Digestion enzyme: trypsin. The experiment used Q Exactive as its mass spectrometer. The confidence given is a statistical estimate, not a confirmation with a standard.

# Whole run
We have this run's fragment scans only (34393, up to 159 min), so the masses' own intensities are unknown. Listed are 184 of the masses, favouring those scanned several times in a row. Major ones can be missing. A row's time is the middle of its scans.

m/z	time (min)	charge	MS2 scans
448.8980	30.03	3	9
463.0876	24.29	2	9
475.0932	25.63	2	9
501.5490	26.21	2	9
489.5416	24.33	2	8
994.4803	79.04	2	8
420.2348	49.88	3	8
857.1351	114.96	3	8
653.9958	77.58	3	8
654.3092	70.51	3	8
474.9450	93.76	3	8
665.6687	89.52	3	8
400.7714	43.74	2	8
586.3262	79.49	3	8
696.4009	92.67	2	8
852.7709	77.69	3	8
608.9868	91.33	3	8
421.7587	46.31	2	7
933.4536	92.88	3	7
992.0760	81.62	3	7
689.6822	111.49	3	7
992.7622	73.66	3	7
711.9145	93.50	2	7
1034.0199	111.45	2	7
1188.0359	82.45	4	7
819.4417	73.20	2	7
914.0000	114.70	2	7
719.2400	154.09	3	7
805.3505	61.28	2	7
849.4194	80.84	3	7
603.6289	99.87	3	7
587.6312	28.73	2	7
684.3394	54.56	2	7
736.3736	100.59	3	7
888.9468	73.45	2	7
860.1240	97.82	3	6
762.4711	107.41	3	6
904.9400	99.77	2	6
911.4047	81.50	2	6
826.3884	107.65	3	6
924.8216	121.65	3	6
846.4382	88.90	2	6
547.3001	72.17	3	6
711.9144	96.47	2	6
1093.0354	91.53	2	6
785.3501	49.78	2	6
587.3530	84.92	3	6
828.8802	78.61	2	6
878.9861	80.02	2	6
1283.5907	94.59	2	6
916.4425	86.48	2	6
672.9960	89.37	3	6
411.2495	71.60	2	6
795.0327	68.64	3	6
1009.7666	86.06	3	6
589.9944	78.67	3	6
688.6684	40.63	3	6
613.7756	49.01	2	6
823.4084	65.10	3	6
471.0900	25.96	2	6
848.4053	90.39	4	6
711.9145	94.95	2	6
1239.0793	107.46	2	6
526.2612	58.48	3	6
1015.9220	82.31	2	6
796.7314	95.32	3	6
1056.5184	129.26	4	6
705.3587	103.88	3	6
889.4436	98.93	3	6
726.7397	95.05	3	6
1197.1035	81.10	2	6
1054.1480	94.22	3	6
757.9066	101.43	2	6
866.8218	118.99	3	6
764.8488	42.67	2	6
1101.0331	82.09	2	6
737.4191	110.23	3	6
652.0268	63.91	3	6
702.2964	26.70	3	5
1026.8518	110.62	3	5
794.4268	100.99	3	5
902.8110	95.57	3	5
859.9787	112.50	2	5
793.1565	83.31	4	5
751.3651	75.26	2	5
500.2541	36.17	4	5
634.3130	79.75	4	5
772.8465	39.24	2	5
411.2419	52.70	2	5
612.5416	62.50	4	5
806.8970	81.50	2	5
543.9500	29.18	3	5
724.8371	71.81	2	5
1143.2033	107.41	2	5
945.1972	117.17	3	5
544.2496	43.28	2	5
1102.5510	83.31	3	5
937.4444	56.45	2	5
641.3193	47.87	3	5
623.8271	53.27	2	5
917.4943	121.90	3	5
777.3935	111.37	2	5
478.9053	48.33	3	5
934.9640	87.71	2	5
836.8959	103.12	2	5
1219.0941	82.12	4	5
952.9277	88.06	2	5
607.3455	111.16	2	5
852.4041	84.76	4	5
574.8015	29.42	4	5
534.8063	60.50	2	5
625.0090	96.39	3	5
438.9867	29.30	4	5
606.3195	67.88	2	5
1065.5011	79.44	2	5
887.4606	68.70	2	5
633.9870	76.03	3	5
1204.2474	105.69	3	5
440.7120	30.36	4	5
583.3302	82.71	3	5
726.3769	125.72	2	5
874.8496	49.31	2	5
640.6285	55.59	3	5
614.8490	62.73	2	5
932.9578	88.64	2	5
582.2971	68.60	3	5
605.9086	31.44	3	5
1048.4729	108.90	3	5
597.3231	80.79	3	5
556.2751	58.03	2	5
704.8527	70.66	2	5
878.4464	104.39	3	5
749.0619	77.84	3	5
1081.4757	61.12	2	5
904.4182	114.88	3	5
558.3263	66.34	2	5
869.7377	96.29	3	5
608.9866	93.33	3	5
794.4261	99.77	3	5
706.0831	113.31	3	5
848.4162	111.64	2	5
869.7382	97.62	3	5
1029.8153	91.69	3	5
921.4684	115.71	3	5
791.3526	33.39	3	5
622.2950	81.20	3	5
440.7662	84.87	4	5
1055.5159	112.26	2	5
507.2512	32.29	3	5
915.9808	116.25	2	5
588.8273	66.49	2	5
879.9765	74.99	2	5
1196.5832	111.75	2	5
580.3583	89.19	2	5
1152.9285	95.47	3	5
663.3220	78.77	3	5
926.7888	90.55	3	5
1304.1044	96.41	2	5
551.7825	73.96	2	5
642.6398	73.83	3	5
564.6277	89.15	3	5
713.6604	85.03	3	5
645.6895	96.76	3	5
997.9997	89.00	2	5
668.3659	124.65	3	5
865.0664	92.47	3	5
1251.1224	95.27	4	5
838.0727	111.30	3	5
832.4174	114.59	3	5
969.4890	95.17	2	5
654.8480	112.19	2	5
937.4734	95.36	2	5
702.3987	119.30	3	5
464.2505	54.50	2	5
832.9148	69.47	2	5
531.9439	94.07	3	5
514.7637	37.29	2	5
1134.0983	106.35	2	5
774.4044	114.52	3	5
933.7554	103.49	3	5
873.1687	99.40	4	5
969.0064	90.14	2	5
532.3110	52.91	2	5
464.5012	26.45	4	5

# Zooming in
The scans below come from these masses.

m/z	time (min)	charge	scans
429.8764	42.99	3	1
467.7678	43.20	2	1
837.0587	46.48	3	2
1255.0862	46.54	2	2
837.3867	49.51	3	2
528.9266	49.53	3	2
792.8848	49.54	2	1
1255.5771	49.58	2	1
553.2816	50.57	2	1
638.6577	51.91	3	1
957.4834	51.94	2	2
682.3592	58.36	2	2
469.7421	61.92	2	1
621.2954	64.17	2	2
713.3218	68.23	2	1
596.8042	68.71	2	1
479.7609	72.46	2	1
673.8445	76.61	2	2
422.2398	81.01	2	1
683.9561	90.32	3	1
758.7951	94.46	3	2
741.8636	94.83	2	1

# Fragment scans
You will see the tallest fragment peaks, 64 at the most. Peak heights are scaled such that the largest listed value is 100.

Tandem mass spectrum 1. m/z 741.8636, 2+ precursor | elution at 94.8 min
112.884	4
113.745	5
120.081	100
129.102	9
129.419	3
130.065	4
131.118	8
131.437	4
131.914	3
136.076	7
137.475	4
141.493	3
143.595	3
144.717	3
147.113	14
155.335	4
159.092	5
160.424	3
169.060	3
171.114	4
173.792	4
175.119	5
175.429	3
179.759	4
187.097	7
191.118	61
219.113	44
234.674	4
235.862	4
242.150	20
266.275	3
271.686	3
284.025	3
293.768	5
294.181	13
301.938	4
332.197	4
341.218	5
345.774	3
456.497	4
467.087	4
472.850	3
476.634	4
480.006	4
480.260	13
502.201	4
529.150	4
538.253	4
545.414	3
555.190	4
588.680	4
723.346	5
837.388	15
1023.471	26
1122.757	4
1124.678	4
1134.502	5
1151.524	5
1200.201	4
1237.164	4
Fragment assignments:
120.081	Imm-F
191.118	a2
219.113	b2
1023.471	y7
242.150	internal LQ
837.388	y6
147.113	y1
294.181	y2
480.260	y3
129.102	y1-H2O
159.092	Imm-W
723.346	y5
1134.502	y8-NH3
1151.524	y8
332.197	b3
Suggested sequence: AFLQWNDQWFK
Match probability: 99%

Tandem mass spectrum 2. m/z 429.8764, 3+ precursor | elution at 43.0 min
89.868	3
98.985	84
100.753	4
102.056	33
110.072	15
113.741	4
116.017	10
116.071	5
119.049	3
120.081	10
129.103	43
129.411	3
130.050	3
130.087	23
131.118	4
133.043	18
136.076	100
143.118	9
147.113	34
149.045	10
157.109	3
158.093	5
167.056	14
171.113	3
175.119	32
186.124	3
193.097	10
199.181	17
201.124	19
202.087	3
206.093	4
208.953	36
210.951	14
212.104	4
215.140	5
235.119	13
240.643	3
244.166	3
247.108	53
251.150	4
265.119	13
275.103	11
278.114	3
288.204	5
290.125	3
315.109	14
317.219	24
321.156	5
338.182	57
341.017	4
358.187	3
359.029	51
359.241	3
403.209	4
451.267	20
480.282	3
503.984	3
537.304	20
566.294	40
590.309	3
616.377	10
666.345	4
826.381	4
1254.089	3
Fragment assignments:
136.076	Imm-Y
129.103	y1-H2O
147.113	y1
102.056	Imm-E
317.219	y3
130.087	y1-NH3
537.304	y5
133.043	Imm-C(cam)
110.072	Imm-H
666.345	y6
826.381	y7
212.104	b2
480.282	y4
278.114	internal GYG
240.643	y4 2+
Suggested sequence: NPHLC[Carbamidomethyl]EGYGLK
Match probability: 99%

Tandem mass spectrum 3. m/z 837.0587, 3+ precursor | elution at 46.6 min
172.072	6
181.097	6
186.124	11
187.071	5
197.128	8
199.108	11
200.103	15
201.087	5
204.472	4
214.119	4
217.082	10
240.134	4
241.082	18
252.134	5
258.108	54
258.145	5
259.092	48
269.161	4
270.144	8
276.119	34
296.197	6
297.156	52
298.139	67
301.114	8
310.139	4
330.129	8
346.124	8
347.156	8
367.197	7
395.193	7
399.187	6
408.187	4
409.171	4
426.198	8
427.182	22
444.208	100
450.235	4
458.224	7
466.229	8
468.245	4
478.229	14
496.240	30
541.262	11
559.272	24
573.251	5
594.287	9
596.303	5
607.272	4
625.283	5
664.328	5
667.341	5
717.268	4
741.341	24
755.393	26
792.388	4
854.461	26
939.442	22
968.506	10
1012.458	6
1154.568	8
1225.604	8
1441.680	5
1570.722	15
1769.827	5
Fragment assignments:
444.208	y4
298.139	internal PAE
258.108	y2-H2O
297.156	internal PAQ
259.092	y2-NH3
276.119	y2
496.240	internal PTPAE
755.393	b7
854.461	b8
559.272	b5
741.341	y7
427.182	y4-NH3
939.442	y9
200.103	internal AQ
1570.722	b15
541.262	b5-H2O
186.124	internal VN-CO
199.108	internal TP
217.082	internal SE
968.506	b9
594.287	internal PAEPAQ
346.124	internal SEE
197.128	internal PV
301.114	internal NGE
1154.568	b11
270.144	internal TPA
466.229	internal PAEPA
330.129	y3-NH3
426.198	y4-H2O
1225.604	b12
347.156	y3
367.197	internal PTPA
458.224	b4
395.193	internal PAEP
399.187	internal AETP
181.097	internal TP-H2O
172.072	internal NG
296.197	internal PVV
1441.680	b14
187.071	internal GE
573.251	y5
201.087	internal EA
596.303	internal PVVNGE
252.134	internal TPA-H2O
258.145	b2
214.119	internal VN
240.134	b2-H2O
Suggested sequence: KEAETPVVNGEASEEPTPAEPAQE
Match probability: 99%

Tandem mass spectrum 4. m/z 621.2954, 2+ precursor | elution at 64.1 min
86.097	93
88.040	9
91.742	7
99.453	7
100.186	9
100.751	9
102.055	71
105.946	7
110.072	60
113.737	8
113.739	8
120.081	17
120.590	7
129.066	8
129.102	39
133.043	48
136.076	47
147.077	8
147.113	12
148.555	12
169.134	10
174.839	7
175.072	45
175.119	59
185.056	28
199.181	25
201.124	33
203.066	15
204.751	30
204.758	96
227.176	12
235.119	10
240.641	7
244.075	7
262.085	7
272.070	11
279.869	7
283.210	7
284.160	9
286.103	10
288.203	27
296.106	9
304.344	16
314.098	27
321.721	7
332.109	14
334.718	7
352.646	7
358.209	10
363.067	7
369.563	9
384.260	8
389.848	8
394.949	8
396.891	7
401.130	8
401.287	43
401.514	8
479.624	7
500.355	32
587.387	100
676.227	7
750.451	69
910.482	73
Fragment assignments:
587.387	y5
86.097	Imm-L/I
910.482	y7
102.055	Imm-E
750.451	y6
175.119	y1
133.043	Imm-C(cam)
136.076	Imm-Y
175.072	a2
401.287	y3
500.355	y4
185.056	b2-H2O
314.098	b3-H2O
288.203	y2
199.181	internal LL-CO
203.066	b2
332.109	b3
227.176	internal LL
88.040	a1
384.260	y3-NH3
Suggested sequence: DSEC[Carbamidomethyl]YSVLLR
Match probability: 99%

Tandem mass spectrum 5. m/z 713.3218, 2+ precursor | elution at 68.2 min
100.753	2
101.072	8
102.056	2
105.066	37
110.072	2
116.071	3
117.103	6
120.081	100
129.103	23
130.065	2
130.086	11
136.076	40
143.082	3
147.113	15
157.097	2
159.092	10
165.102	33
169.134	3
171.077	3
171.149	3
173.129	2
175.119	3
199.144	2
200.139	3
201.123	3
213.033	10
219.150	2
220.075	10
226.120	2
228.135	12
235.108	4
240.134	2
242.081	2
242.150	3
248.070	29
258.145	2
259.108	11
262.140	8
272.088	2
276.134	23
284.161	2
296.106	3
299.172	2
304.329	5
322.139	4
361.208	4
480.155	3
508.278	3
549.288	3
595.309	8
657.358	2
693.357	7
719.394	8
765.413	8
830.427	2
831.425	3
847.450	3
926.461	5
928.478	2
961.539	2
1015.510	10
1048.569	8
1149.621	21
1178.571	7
Fragment assignments:
120.081	Imm-F
136.076	Imm-Y
248.070	b2
129.103	y1-H2O
147.113	y1
130.086	y1-NH3
1015.510	y9
220.075	a2
595.309	y5
262.140	y2
765.413	y7
1178.571	y10
235.108	internal YA
361.208	y3
322.139	internal SYA
508.278	y4
480.155	b4-H2O
928.478	y8
240.134	internal AVS-H2O
258.145	internal AVS
Suggested sequence: SC[Carbamidomethyl]YSYAVSFVDK
Match probability: 99%

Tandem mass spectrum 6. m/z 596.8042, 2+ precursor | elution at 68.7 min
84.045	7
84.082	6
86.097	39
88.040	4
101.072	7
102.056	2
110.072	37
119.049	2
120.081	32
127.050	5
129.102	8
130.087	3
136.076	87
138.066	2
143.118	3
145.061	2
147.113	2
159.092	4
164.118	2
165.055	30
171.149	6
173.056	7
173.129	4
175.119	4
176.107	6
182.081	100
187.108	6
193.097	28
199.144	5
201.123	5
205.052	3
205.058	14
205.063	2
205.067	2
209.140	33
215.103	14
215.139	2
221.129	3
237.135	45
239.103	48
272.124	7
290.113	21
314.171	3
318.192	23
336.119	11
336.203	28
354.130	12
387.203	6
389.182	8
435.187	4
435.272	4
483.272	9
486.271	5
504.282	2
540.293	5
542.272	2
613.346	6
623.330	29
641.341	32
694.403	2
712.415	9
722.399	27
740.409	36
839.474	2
Fragment assignments:
182.081	y1
136.076	Imm-Y
239.103	y2
237.135	b2
110.072	Imm-H
209.140	a2
120.081	Imm-F
336.203	b3
318.192	b3-H2O
483.272	b4
84.045	Imm-E-H2O
171.149	internal VV-CO
187.108	internal SV
199.144	internal VV
540.293	b5
127.050	internal GS-H2O
145.061	internal GS
102.056	Imm-E
Suggested sequence: HVVFGSVVEGY
Match probability: 99%

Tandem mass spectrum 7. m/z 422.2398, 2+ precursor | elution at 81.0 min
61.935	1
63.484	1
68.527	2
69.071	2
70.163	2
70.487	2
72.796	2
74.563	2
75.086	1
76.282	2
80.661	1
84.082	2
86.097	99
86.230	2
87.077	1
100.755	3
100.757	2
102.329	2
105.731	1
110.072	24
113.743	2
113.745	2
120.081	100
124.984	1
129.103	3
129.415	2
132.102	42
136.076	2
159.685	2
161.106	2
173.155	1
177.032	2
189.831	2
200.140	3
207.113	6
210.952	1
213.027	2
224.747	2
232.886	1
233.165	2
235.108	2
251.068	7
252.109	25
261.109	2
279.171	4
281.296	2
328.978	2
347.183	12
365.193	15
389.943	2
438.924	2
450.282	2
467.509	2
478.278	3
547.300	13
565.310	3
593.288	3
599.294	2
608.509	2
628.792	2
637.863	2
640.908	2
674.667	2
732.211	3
Fragment assignments:
120.081	Imm-F
86.097	Imm-L/I
132.102	y1
252.109	b2
110.072	Imm-H
365.193	b3
547.300	b5-H2O
347.183	b3-H2O
207.113	internal SF-CO
279.171	y2
565.310	b5
478.278	b4
450.282	a4
235.108	internal SF
Suggested sequence: HNLISFI
Match probability: 90%

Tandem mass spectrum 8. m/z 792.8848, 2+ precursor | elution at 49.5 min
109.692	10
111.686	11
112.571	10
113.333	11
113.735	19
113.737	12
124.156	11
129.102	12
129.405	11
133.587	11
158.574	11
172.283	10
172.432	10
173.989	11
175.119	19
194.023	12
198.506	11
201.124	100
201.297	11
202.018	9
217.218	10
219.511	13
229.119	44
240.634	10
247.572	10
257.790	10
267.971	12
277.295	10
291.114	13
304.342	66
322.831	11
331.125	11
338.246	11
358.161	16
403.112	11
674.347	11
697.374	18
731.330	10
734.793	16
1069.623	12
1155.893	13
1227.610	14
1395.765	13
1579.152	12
Fragment assignments:
201.124	a2
229.119	b2
175.119	y1
697.374	y6
358.161	b3
1227.610	y11
331.125	internal SNE
Suggested sequence: DLESSNELSNHLAR
Match probability: 90%

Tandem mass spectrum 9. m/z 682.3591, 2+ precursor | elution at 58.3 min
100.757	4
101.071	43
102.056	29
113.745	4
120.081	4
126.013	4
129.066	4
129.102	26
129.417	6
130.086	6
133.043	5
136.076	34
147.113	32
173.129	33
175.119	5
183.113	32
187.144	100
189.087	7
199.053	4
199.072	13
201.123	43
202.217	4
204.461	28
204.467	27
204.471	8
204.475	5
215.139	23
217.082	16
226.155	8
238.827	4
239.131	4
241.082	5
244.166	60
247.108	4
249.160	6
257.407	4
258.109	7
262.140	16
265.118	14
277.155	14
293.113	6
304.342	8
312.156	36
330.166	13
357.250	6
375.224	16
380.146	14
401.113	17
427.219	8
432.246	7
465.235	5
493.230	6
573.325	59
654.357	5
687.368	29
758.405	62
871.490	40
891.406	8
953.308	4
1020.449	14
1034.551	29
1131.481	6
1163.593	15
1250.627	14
Fragment assignments:
187.144	internal TL-CO
758.405	y7
573.325	y5
201.123	b2
871.490	y8
312.156	b3-H2O
136.076	Imm-Y
173.129	a2
147.113	y1
183.113	b2-H2O
687.368	y6
102.056	Imm-E
1034.551	y9
129.102	y1-H2O
215.139	internal TL
375.224	y3
217.082	internal SE
262.140	y2
1163.593	y10
380.146	internal SEY
1250.627	y11
265.118	internal EY-CO
277.155	internal YL
199.072	internal SE-H2O
330.166	b3
427.219	internal PTLD
189.087	internal SE-CO
249.160	internal YL-CO
130.086	y1-NH3
293.113	internal EY
493.230	b4
465.235	a4
Suggested sequence: LSEYLANPTLDK
Match probability: 99%

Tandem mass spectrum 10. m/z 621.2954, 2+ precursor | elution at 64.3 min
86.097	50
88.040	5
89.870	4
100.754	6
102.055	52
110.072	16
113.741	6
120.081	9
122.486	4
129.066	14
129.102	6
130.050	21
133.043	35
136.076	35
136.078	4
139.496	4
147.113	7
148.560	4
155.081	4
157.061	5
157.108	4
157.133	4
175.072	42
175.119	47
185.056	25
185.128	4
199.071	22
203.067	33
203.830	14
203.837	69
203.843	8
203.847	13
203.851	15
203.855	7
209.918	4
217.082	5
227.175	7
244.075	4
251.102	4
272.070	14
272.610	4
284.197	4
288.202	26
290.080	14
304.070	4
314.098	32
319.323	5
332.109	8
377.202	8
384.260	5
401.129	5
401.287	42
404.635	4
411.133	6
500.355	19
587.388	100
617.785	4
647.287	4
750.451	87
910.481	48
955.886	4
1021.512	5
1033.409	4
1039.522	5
Same precursor as scan 4 and at about the same time. The peaks in common include scan 4's b3, y1, y2, y3, y4, y5, y6 and y7.
Fragment assignments:
587.388	y5
750.451	y6
102.055	Imm-E
86.097	Imm-L/I
910.481	y7
175.119	y1
175.072	a2
401.287	y3
136.076	Imm-Y
133.043	Imm-C(cam)
203.067	b2
314.098	b3-H2O
288.202	y2
185.056	b2-H2O
199.071	internal SE-H2O
500.355	y4
290.080	internal EC[Carbamidomethyl]
272.070	internal EC[Carbamidomethyl]-H2O
332.109	b3
227.175	internal LL
411.133	internal C[Carbamidomethyl]YS
384.260	y3-NH3
217.082	internal SE
1021.512	y8-H2O
88.040	a1
1039.522	y8
157.108	y1-H2O
251.102	internal YS
Suggested sequence: DSEC[Carbamidomethyl]YSVLLR
Match probability: 99%

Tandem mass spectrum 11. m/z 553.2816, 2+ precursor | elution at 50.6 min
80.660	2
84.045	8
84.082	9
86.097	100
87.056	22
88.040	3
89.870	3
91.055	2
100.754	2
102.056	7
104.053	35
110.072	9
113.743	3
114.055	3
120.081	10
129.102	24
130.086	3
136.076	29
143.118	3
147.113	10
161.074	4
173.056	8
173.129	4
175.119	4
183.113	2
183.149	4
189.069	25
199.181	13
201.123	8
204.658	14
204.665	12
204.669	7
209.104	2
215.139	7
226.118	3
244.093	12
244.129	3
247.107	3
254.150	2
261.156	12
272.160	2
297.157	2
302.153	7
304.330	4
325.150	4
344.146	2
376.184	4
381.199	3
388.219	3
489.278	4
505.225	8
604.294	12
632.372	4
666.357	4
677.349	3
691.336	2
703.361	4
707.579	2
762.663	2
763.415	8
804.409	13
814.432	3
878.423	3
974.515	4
Fragment assignments:
86.097	Imm-L/I
104.053	Imm-M
189.069	b2
129.102	y1-H2O
87.056	Imm-N
804.409	y7
604.294	y5
261.156	y2
147.113	y1
84.082	Imm-K-NH3
201.123	internal TV
84.045	Imm-E-H2O
505.225	y4
302.153	b3
215.139	internal LT
102.056	Imm-E
161.074	a2
173.129	internal TV-CO
703.361	y6
974.515	y9
376.184	y3
130.086	y1-NH3
244.129	y2-NH3
88.040	Imm-D
183.113	internal TV-H2O
254.150	internal GLT-H2O
272.160	internal GLT
344.146	internal VED
Suggested sequence: MGLTVVEDNK
Match probability: 99%

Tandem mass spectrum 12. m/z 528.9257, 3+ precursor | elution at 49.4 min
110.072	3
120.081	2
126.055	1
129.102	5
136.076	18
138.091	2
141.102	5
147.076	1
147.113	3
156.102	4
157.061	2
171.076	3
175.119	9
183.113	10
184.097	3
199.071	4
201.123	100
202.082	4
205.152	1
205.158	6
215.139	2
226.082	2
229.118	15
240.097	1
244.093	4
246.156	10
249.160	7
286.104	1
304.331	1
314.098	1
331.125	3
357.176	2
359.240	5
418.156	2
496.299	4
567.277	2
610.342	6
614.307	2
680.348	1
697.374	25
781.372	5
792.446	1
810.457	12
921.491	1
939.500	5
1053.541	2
The same neutral mass as scan 8, at another charge and at about the same time. Recurring here: that scan's b2, y1 and y6.
Fragment assignments:
201.123	a2
697.374	y6
229.118	b2
810.457	y7
246.156	y2
175.119	y1
610.342	y5
939.500	y8
359.240	y3
202.082	internal SN
244.093	internal NE
496.299	y4
110.072	Imm-H
331.125	internal SNE
1053.541	y9
357.176	internal NEL
418.156	internal ESSN
226.082	internal NE-H2O
614.307	y11 2+
921.491	y8-H2O
680.348	y6-NH3
792.446	y7-H2O
Suggested sequence: DLESSNELSNHLAR
Match probability: 99%

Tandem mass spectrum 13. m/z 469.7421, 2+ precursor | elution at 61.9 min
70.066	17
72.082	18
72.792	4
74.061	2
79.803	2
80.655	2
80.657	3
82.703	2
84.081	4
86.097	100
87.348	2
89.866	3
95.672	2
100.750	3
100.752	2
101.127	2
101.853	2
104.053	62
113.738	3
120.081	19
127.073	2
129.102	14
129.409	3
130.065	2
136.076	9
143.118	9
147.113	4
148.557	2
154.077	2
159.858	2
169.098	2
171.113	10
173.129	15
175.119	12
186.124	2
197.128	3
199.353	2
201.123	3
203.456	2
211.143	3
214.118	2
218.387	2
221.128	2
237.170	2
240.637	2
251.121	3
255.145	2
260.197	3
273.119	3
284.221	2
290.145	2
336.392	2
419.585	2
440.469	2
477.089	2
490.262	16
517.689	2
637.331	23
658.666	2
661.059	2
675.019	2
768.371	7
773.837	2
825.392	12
Fragment assignments:
86.097	Imm-L/I
104.053	Imm-M
637.331	y5
120.081	Imm-F
72.082	Imm-V
490.262	y4
173.129	internal TV-CO
175.119	y1
825.392	y7
171.113	b2
143.118	a2
768.371	y6
273.119	y2-NH3
201.123	internal TV
74.061	Imm-T
290.145	y2
Suggested sequence: LGMFTVDR
Match probability: 99%

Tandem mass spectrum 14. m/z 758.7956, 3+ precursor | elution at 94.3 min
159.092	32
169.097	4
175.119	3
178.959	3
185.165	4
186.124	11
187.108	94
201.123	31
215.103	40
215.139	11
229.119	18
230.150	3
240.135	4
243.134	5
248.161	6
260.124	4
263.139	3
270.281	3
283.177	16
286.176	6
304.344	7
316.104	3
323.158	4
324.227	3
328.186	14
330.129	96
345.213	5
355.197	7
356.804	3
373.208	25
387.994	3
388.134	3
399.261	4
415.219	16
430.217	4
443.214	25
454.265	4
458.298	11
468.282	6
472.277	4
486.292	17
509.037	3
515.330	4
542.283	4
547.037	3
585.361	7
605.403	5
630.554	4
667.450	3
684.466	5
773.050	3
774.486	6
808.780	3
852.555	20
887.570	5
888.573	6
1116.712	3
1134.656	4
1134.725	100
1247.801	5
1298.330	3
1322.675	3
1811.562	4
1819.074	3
Fragment assignments:
1134.725	y11
330.129	b3
187.108	a2
215.103	b2
201.123	internal IS
373.208	internal ISTA
443.214	b4
852.555	y8
229.119	internal DI
283.177	internal PGK
415.219	a4
328.186	internal VDI
215.139	internal IT
186.124	internal GK
248.161	y2
286.176	internal TAL
1247.801	y12
684.466	y6
605.403	internal PAPLLI
399.261	internal TALI
169.097	internal PA
542.283	b5
260.124	internal STA
1116.712	y11-H2O
324.227	internal LIP
230.150	y2-H2O
Suggested sequence: DVDIVISTALIPGKPAPLLITK
Match probability: 90%

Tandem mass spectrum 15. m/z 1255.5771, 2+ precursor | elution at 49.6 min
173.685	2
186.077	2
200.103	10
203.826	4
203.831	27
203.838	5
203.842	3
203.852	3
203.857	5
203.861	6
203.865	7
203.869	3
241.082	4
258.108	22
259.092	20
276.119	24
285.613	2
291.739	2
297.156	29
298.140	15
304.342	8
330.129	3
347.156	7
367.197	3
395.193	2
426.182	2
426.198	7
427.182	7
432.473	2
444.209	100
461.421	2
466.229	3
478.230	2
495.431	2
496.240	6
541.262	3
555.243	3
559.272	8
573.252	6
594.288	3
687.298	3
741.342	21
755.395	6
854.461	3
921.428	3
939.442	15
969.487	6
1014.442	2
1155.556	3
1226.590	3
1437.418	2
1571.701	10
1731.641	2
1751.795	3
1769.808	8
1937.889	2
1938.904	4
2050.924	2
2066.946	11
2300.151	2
Against scan 3, the neutral mass is about 0.99 Da heavier. The peaks in common include that scan's b7, b8, y2, y3, y4, y5, y7 and y9. Moved by the same mass: that scan's b9 to 969.487, b11 to 1155.556, b12 to 1226.590, b15 to 1571.701.
Fragment assignments:
444.209	y4
297.156	internal PAQ
276.119	y2
258.108	y2-H2O
741.342	y7
259.092	y2-NH3
939.442	y9
298.140	internal PAE
2066.946	b20
1571.701	b15
200.103	internal AQ
1769.808	b17
559.272	b5
427.182	y4-NH3
347.156	y3
426.198	y4-H2O
573.252	y5
969.487	b9
755.395	b7
496.240	internal PTPAE
1938.904	b19 isotope
921.428	y9-H2O
541.262	b5-H2O
1226.590	b12
367.197	internal PTPA
1751.795	b17-H2O
854.461	b8
330.129	y3-NH3
594.288	internal PAEPAQ
1155.556	b11
466.229	internal PAEPA
555.243	y5-H2O
1937.889	b19
395.193	internal PAEP
Suggested sequence: KEAETPVVN[Deamidated]GEASEEPTPAEPAQE
Match probability: 99%

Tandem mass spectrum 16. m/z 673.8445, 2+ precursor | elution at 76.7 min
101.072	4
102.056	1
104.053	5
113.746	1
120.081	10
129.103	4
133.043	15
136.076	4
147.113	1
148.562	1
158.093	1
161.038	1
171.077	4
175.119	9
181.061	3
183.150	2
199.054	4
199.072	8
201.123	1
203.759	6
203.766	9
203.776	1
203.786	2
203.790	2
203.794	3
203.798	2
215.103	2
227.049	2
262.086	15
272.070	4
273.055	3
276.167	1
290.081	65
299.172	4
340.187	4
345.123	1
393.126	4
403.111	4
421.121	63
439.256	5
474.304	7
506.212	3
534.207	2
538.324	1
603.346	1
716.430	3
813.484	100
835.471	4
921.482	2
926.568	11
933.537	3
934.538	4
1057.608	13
Fragment assignments:
813.484	y7
290.081	b2
421.121	b3
262.086	a2
133.043	a1
1057.608	y9
926.568	y8
175.119	y1
474.304	y4
104.053	Imm-M
439.256	internal PLEV
393.126	a3
340.187	internal PLE
272.070	b2-H2O
403.111	b3-H2O
506.212	a4
716.430	y6
534.207	b4
603.346	y5
538.324	internal PLEVV
276.167	y2
158.093	y1-NH3
102.056	Imm-E
201.123	internal VT
Suggested sequence: C[Carbamidomethyl]EMIPLEVVTR
Match probability: 99%

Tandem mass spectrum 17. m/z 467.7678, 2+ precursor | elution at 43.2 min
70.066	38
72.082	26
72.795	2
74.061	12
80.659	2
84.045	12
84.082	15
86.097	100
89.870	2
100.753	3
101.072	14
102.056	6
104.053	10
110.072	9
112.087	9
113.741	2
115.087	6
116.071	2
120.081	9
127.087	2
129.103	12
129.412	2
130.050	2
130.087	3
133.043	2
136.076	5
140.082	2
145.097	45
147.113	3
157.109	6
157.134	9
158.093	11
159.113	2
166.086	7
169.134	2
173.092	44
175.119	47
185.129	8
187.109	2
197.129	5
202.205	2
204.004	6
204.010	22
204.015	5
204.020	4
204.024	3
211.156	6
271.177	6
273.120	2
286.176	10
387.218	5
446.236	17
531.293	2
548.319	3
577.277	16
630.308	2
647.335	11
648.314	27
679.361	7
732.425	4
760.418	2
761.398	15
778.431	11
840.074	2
Fragment assignments:
86.097	Imm-L/I
175.119	y1
70.066	Imm-P
72.082	Imm-V
761.398	y6-NH3
158.093	y1-NH3
647.335	b5
778.431	y6
104.053	Imm-M
112.087	Imm-R-NH3
679.361	y5
157.109	y1-H2O
271.177	y2-NH3
136.076	Imm-Y
387.218	b3
732.425	a6
548.319	y4
531.293	y4-NH3
760.418	b6
630.308	b5-NH3
Suggested sequence: RVMPYLR
Match probability: 98%

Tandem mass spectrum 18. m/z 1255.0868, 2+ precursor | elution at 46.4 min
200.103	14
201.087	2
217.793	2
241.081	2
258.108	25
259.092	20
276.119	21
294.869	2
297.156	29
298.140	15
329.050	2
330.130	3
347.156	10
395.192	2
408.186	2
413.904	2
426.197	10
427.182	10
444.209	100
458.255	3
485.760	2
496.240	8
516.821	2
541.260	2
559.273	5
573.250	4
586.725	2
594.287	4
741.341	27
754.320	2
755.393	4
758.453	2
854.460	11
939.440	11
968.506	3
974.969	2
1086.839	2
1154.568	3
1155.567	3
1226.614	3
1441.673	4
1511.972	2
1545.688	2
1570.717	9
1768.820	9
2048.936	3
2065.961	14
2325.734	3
The same neutral mass as scan 3, in a different charge state and at about the same time. Shared peaks include that scan's b14, b15, y2, y3, y4, y5, y7 and y9.
Fragment assignments:
444.209	y4
297.156	internal PAQ
741.341	y7
258.108	y2-H2O
276.119	y2
259.092	y2-NH3
298.140	internal PAE
2065.961	b20
200.103	internal AQ
939.440	y9
854.460	b8
427.182	y4-NH3
347.156	y3
426.197	y4-H2O
1570.717	b15
1768.820	b17
496.240	internal PTPAE
559.273	b5
1441.673	b14
755.393	b7
573.250	y5
594.287	internal PAEPAQ
2048.936	b20-NH3
968.506	b9
330.130	y3-NH3
1155.567	b11 isotope
1154.568	b11
201.087	internal EA
541.260	b5-H2O
395.192	internal PAEP
Suggested sequence: KEAETPVVNGEASEEPTPAEPAQE
Match probability: 99%

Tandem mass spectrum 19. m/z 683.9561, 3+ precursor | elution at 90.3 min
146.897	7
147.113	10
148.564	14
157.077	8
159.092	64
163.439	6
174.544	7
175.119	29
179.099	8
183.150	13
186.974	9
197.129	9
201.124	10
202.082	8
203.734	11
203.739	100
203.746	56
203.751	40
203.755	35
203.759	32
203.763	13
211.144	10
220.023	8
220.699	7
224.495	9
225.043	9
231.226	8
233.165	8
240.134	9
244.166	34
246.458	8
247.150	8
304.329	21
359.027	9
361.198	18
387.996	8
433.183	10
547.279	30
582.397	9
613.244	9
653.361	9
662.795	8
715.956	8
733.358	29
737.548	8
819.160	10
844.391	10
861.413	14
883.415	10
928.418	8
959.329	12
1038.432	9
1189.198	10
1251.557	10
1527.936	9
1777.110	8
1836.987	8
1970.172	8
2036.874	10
Fragment assignments:
159.092	Imm-W
547.279	y3
733.358	y4
175.119	y1
361.198	y2
861.413	y5
959.329	b8
1251.557	y8
844.391	y5-NH3
Suggested sequence: DGLTC[Carbamidomethyl]DHC[Carbamidomethyl]VMQWWWR
Match probability: 99%

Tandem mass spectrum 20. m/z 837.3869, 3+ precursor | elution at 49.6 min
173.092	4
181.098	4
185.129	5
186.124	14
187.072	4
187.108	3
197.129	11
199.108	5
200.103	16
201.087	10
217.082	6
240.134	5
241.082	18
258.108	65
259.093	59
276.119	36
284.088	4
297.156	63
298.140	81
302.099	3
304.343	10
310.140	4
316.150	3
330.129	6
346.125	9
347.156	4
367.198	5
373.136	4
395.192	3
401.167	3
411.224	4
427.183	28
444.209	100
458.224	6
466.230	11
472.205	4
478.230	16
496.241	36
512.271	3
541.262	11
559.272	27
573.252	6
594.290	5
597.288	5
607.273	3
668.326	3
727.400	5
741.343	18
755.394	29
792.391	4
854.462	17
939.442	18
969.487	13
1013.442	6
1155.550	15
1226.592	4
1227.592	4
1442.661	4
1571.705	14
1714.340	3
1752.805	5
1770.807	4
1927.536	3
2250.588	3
The same neutral mass as scan 15, at another charge and at about the same time. The peaks in common include that scan's b12, b15, y2, y3, y4, y5, y7 and y9.
Fragment assignments:
444.209	y4
298.140	internal PAE
258.108	y2-H2O
297.156	internal PAQ
259.093	y2-NH3
276.119	y2
496.241	internal PTPAE
755.394	b7
427.183	y4-NH3
559.272	b5
741.343	y7
939.442	y9
854.462	b8
200.103	internal AQ
1155.550	b11
1571.705	b15
969.487	b9
466.230	internal PAEPA
197.129	internal PV
541.262	b5-H2O
201.087	internal EA
346.125	internal SEE
573.252	y5
217.082	internal SE
458.224	b4
330.129	y3-NH3
597.288	internal PVVN[Deamidated]GE
594.290	internal PAEPAQ
367.198	internal PTPA
240.134	b2-H2O
199.108	internal TP
727.400	a7
1227.592	b12 isotope
187.072	internal GE
173.092	internal EA-CO
373.136	internal N[Deamidated]GEA
347.156	y3
411.224	internal PVVN[Deamidated]
284.088	internal N[Deamidated]GE-H2O
1226.592	b12
181.098	internal TP-H2O
1442.661	b14
395.192	internal PAEP
302.099	internal N[Deamidated]GE
401.167	internal VN[Deamidated]GE
Suggested sequence: KEAETPVVN[Deamidated]GEASEEPTPAEPAQE
Match probability: 99%

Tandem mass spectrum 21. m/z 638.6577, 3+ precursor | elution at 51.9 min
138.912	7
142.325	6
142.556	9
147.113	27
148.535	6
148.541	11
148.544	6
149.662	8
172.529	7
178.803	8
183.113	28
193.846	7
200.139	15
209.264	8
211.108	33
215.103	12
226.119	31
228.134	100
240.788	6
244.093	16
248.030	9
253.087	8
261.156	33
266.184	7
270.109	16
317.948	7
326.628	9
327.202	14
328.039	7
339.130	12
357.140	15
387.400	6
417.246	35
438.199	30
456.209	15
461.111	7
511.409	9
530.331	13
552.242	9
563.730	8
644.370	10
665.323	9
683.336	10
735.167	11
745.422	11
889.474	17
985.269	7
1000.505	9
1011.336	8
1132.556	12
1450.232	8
Fragment assignments:
228.134	b2
417.246	y4
211.108	b2-NH3
261.156	y2
147.113	y1
889.474	y9
270.109	internal PDG
244.093	internal DQ
357.140	internal PDGS
456.209	internal PDGSV
200.139	a2
530.331	y5
1132.556	y11
215.103	internal VD
745.422	y7
644.370	y6
683.336	b7
665.323	b7-H2O
1000.505	y10-NH3
Suggested sequence: INPDGSVVDQGSTNLGVNK
Match probability: 99%

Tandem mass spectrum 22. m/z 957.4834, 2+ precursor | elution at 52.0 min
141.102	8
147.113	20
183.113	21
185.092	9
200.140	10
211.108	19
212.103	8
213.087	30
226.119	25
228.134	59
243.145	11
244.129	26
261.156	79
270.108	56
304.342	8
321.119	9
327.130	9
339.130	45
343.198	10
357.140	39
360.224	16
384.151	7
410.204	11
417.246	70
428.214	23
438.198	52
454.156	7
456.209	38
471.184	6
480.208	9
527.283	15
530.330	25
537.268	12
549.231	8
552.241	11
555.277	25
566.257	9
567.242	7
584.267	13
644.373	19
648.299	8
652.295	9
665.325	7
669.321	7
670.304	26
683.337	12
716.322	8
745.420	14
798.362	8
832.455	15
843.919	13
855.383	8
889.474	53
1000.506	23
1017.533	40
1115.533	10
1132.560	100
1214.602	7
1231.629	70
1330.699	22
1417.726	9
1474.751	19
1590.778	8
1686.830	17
The same neutral mass as scan 21, in a different charge state and at about the same time. The peaks in common include that scan's y1, y2, y4, y5, y6, y7, y9 and y11.
Fragment assignments:
1132.560	y11
261.156	y2
417.246	y4
1231.629	y12
228.134	b2
270.108	internal PDG
889.474	y9
1017.533	y10
357.140	internal PDGS
456.209	internal PDGSV
213.087	internal PD
244.129	y2-NH3
555.277	internal PDGSVV
530.330	y5
1000.506	y10-NH3
1330.699	y13
147.113	y1
644.373	y6
1474.751	y15
211.108	b2-NH3
1686.830	y17
360.224	y3
832.455	y8
745.420	y7
584.267	b6
843.919	y17 2+
683.337	b7
243.145	y2-H2O
200.140	a2
1115.533	y11-NH3
343.198	y3-NH3
1417.726	y14
185.092	internal PD-CO
566.257	b6-H2O
327.130	internal NPD
480.208	b5-NH3
212.103	internal NP
384.151	internal NPDG
665.325	b7-H2O
1214.602	y12-NH3
567.242	b6-NH3
Suggested sequence: INPDGSVVDQGSTNLGVNK
Match probability: 99%

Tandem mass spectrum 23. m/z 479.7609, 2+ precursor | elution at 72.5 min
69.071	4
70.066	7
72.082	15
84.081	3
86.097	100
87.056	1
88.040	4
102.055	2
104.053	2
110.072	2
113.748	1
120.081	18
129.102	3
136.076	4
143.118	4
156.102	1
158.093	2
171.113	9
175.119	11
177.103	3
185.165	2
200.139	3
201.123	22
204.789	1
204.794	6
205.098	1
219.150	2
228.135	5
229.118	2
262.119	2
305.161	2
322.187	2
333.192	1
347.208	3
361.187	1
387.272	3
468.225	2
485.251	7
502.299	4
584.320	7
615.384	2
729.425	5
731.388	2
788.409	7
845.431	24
Fragment assignments:
86.097	Imm-L/I
845.431	y7
120.081	Imm-F
72.082	Imm-V
175.119	y1
171.113	b2
788.409	y6
584.320	y4
485.251	y3
228.135	b3
136.076	Imm-Y
143.118	a2
177.103	internal GF-CO
200.139	a3
305.161	y2-NH3
468.225	y3-NH3
731.388	y5
158.093	y1-NH3
262.119	internal GGF
322.187	y2
361.187	internal GGFV
205.098	internal GF
Suggested sequence: IGGFVYFR
Match probability: 99%

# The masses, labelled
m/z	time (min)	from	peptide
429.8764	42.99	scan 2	NPHLC[Carbamidomethyl]EGYGLK
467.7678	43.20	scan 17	RVMPYLR
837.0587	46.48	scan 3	KEAETPVVNGEASEEPTPAEPAQE
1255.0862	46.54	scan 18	KEAETPVVNGEASEEPTPAEPAQE
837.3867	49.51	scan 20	KEAETPVVN[Deamidated]GEASEEPTPAEPAQE
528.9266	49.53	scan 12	DLESSNELSNHLAR
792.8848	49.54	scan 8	DLESSNELSNHLAR
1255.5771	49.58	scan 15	KEAETPVVN[Deamidated]GEASEEPTPAEPAQE
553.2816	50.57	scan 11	MGLTVVEDNK
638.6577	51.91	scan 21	INPDGSVVDQGSTNLGVNK
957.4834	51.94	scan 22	INPDGSVVDQGSTNLGVNK
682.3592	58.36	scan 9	LSEYLANPTLDK
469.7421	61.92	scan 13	LGMFTVDR
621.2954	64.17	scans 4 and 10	DSEC[Carbamidomethyl]YSVLLR
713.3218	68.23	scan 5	SC[Carbamidomethyl]YSYAVSFVDK
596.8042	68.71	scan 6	HVVFGSVVEGY
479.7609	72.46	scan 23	IGGFVYFR
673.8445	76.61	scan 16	C[Carbamidomethyl]EMIPLEVVTR
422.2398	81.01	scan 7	HNLISFI
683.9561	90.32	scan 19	DGLTC[Carbamidomethyl]DHC[Carbamidomethyl]VMQWWWR
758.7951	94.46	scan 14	DVDIVISTALIPGKPAPLLITK
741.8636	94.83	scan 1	AFLQWNDQWFK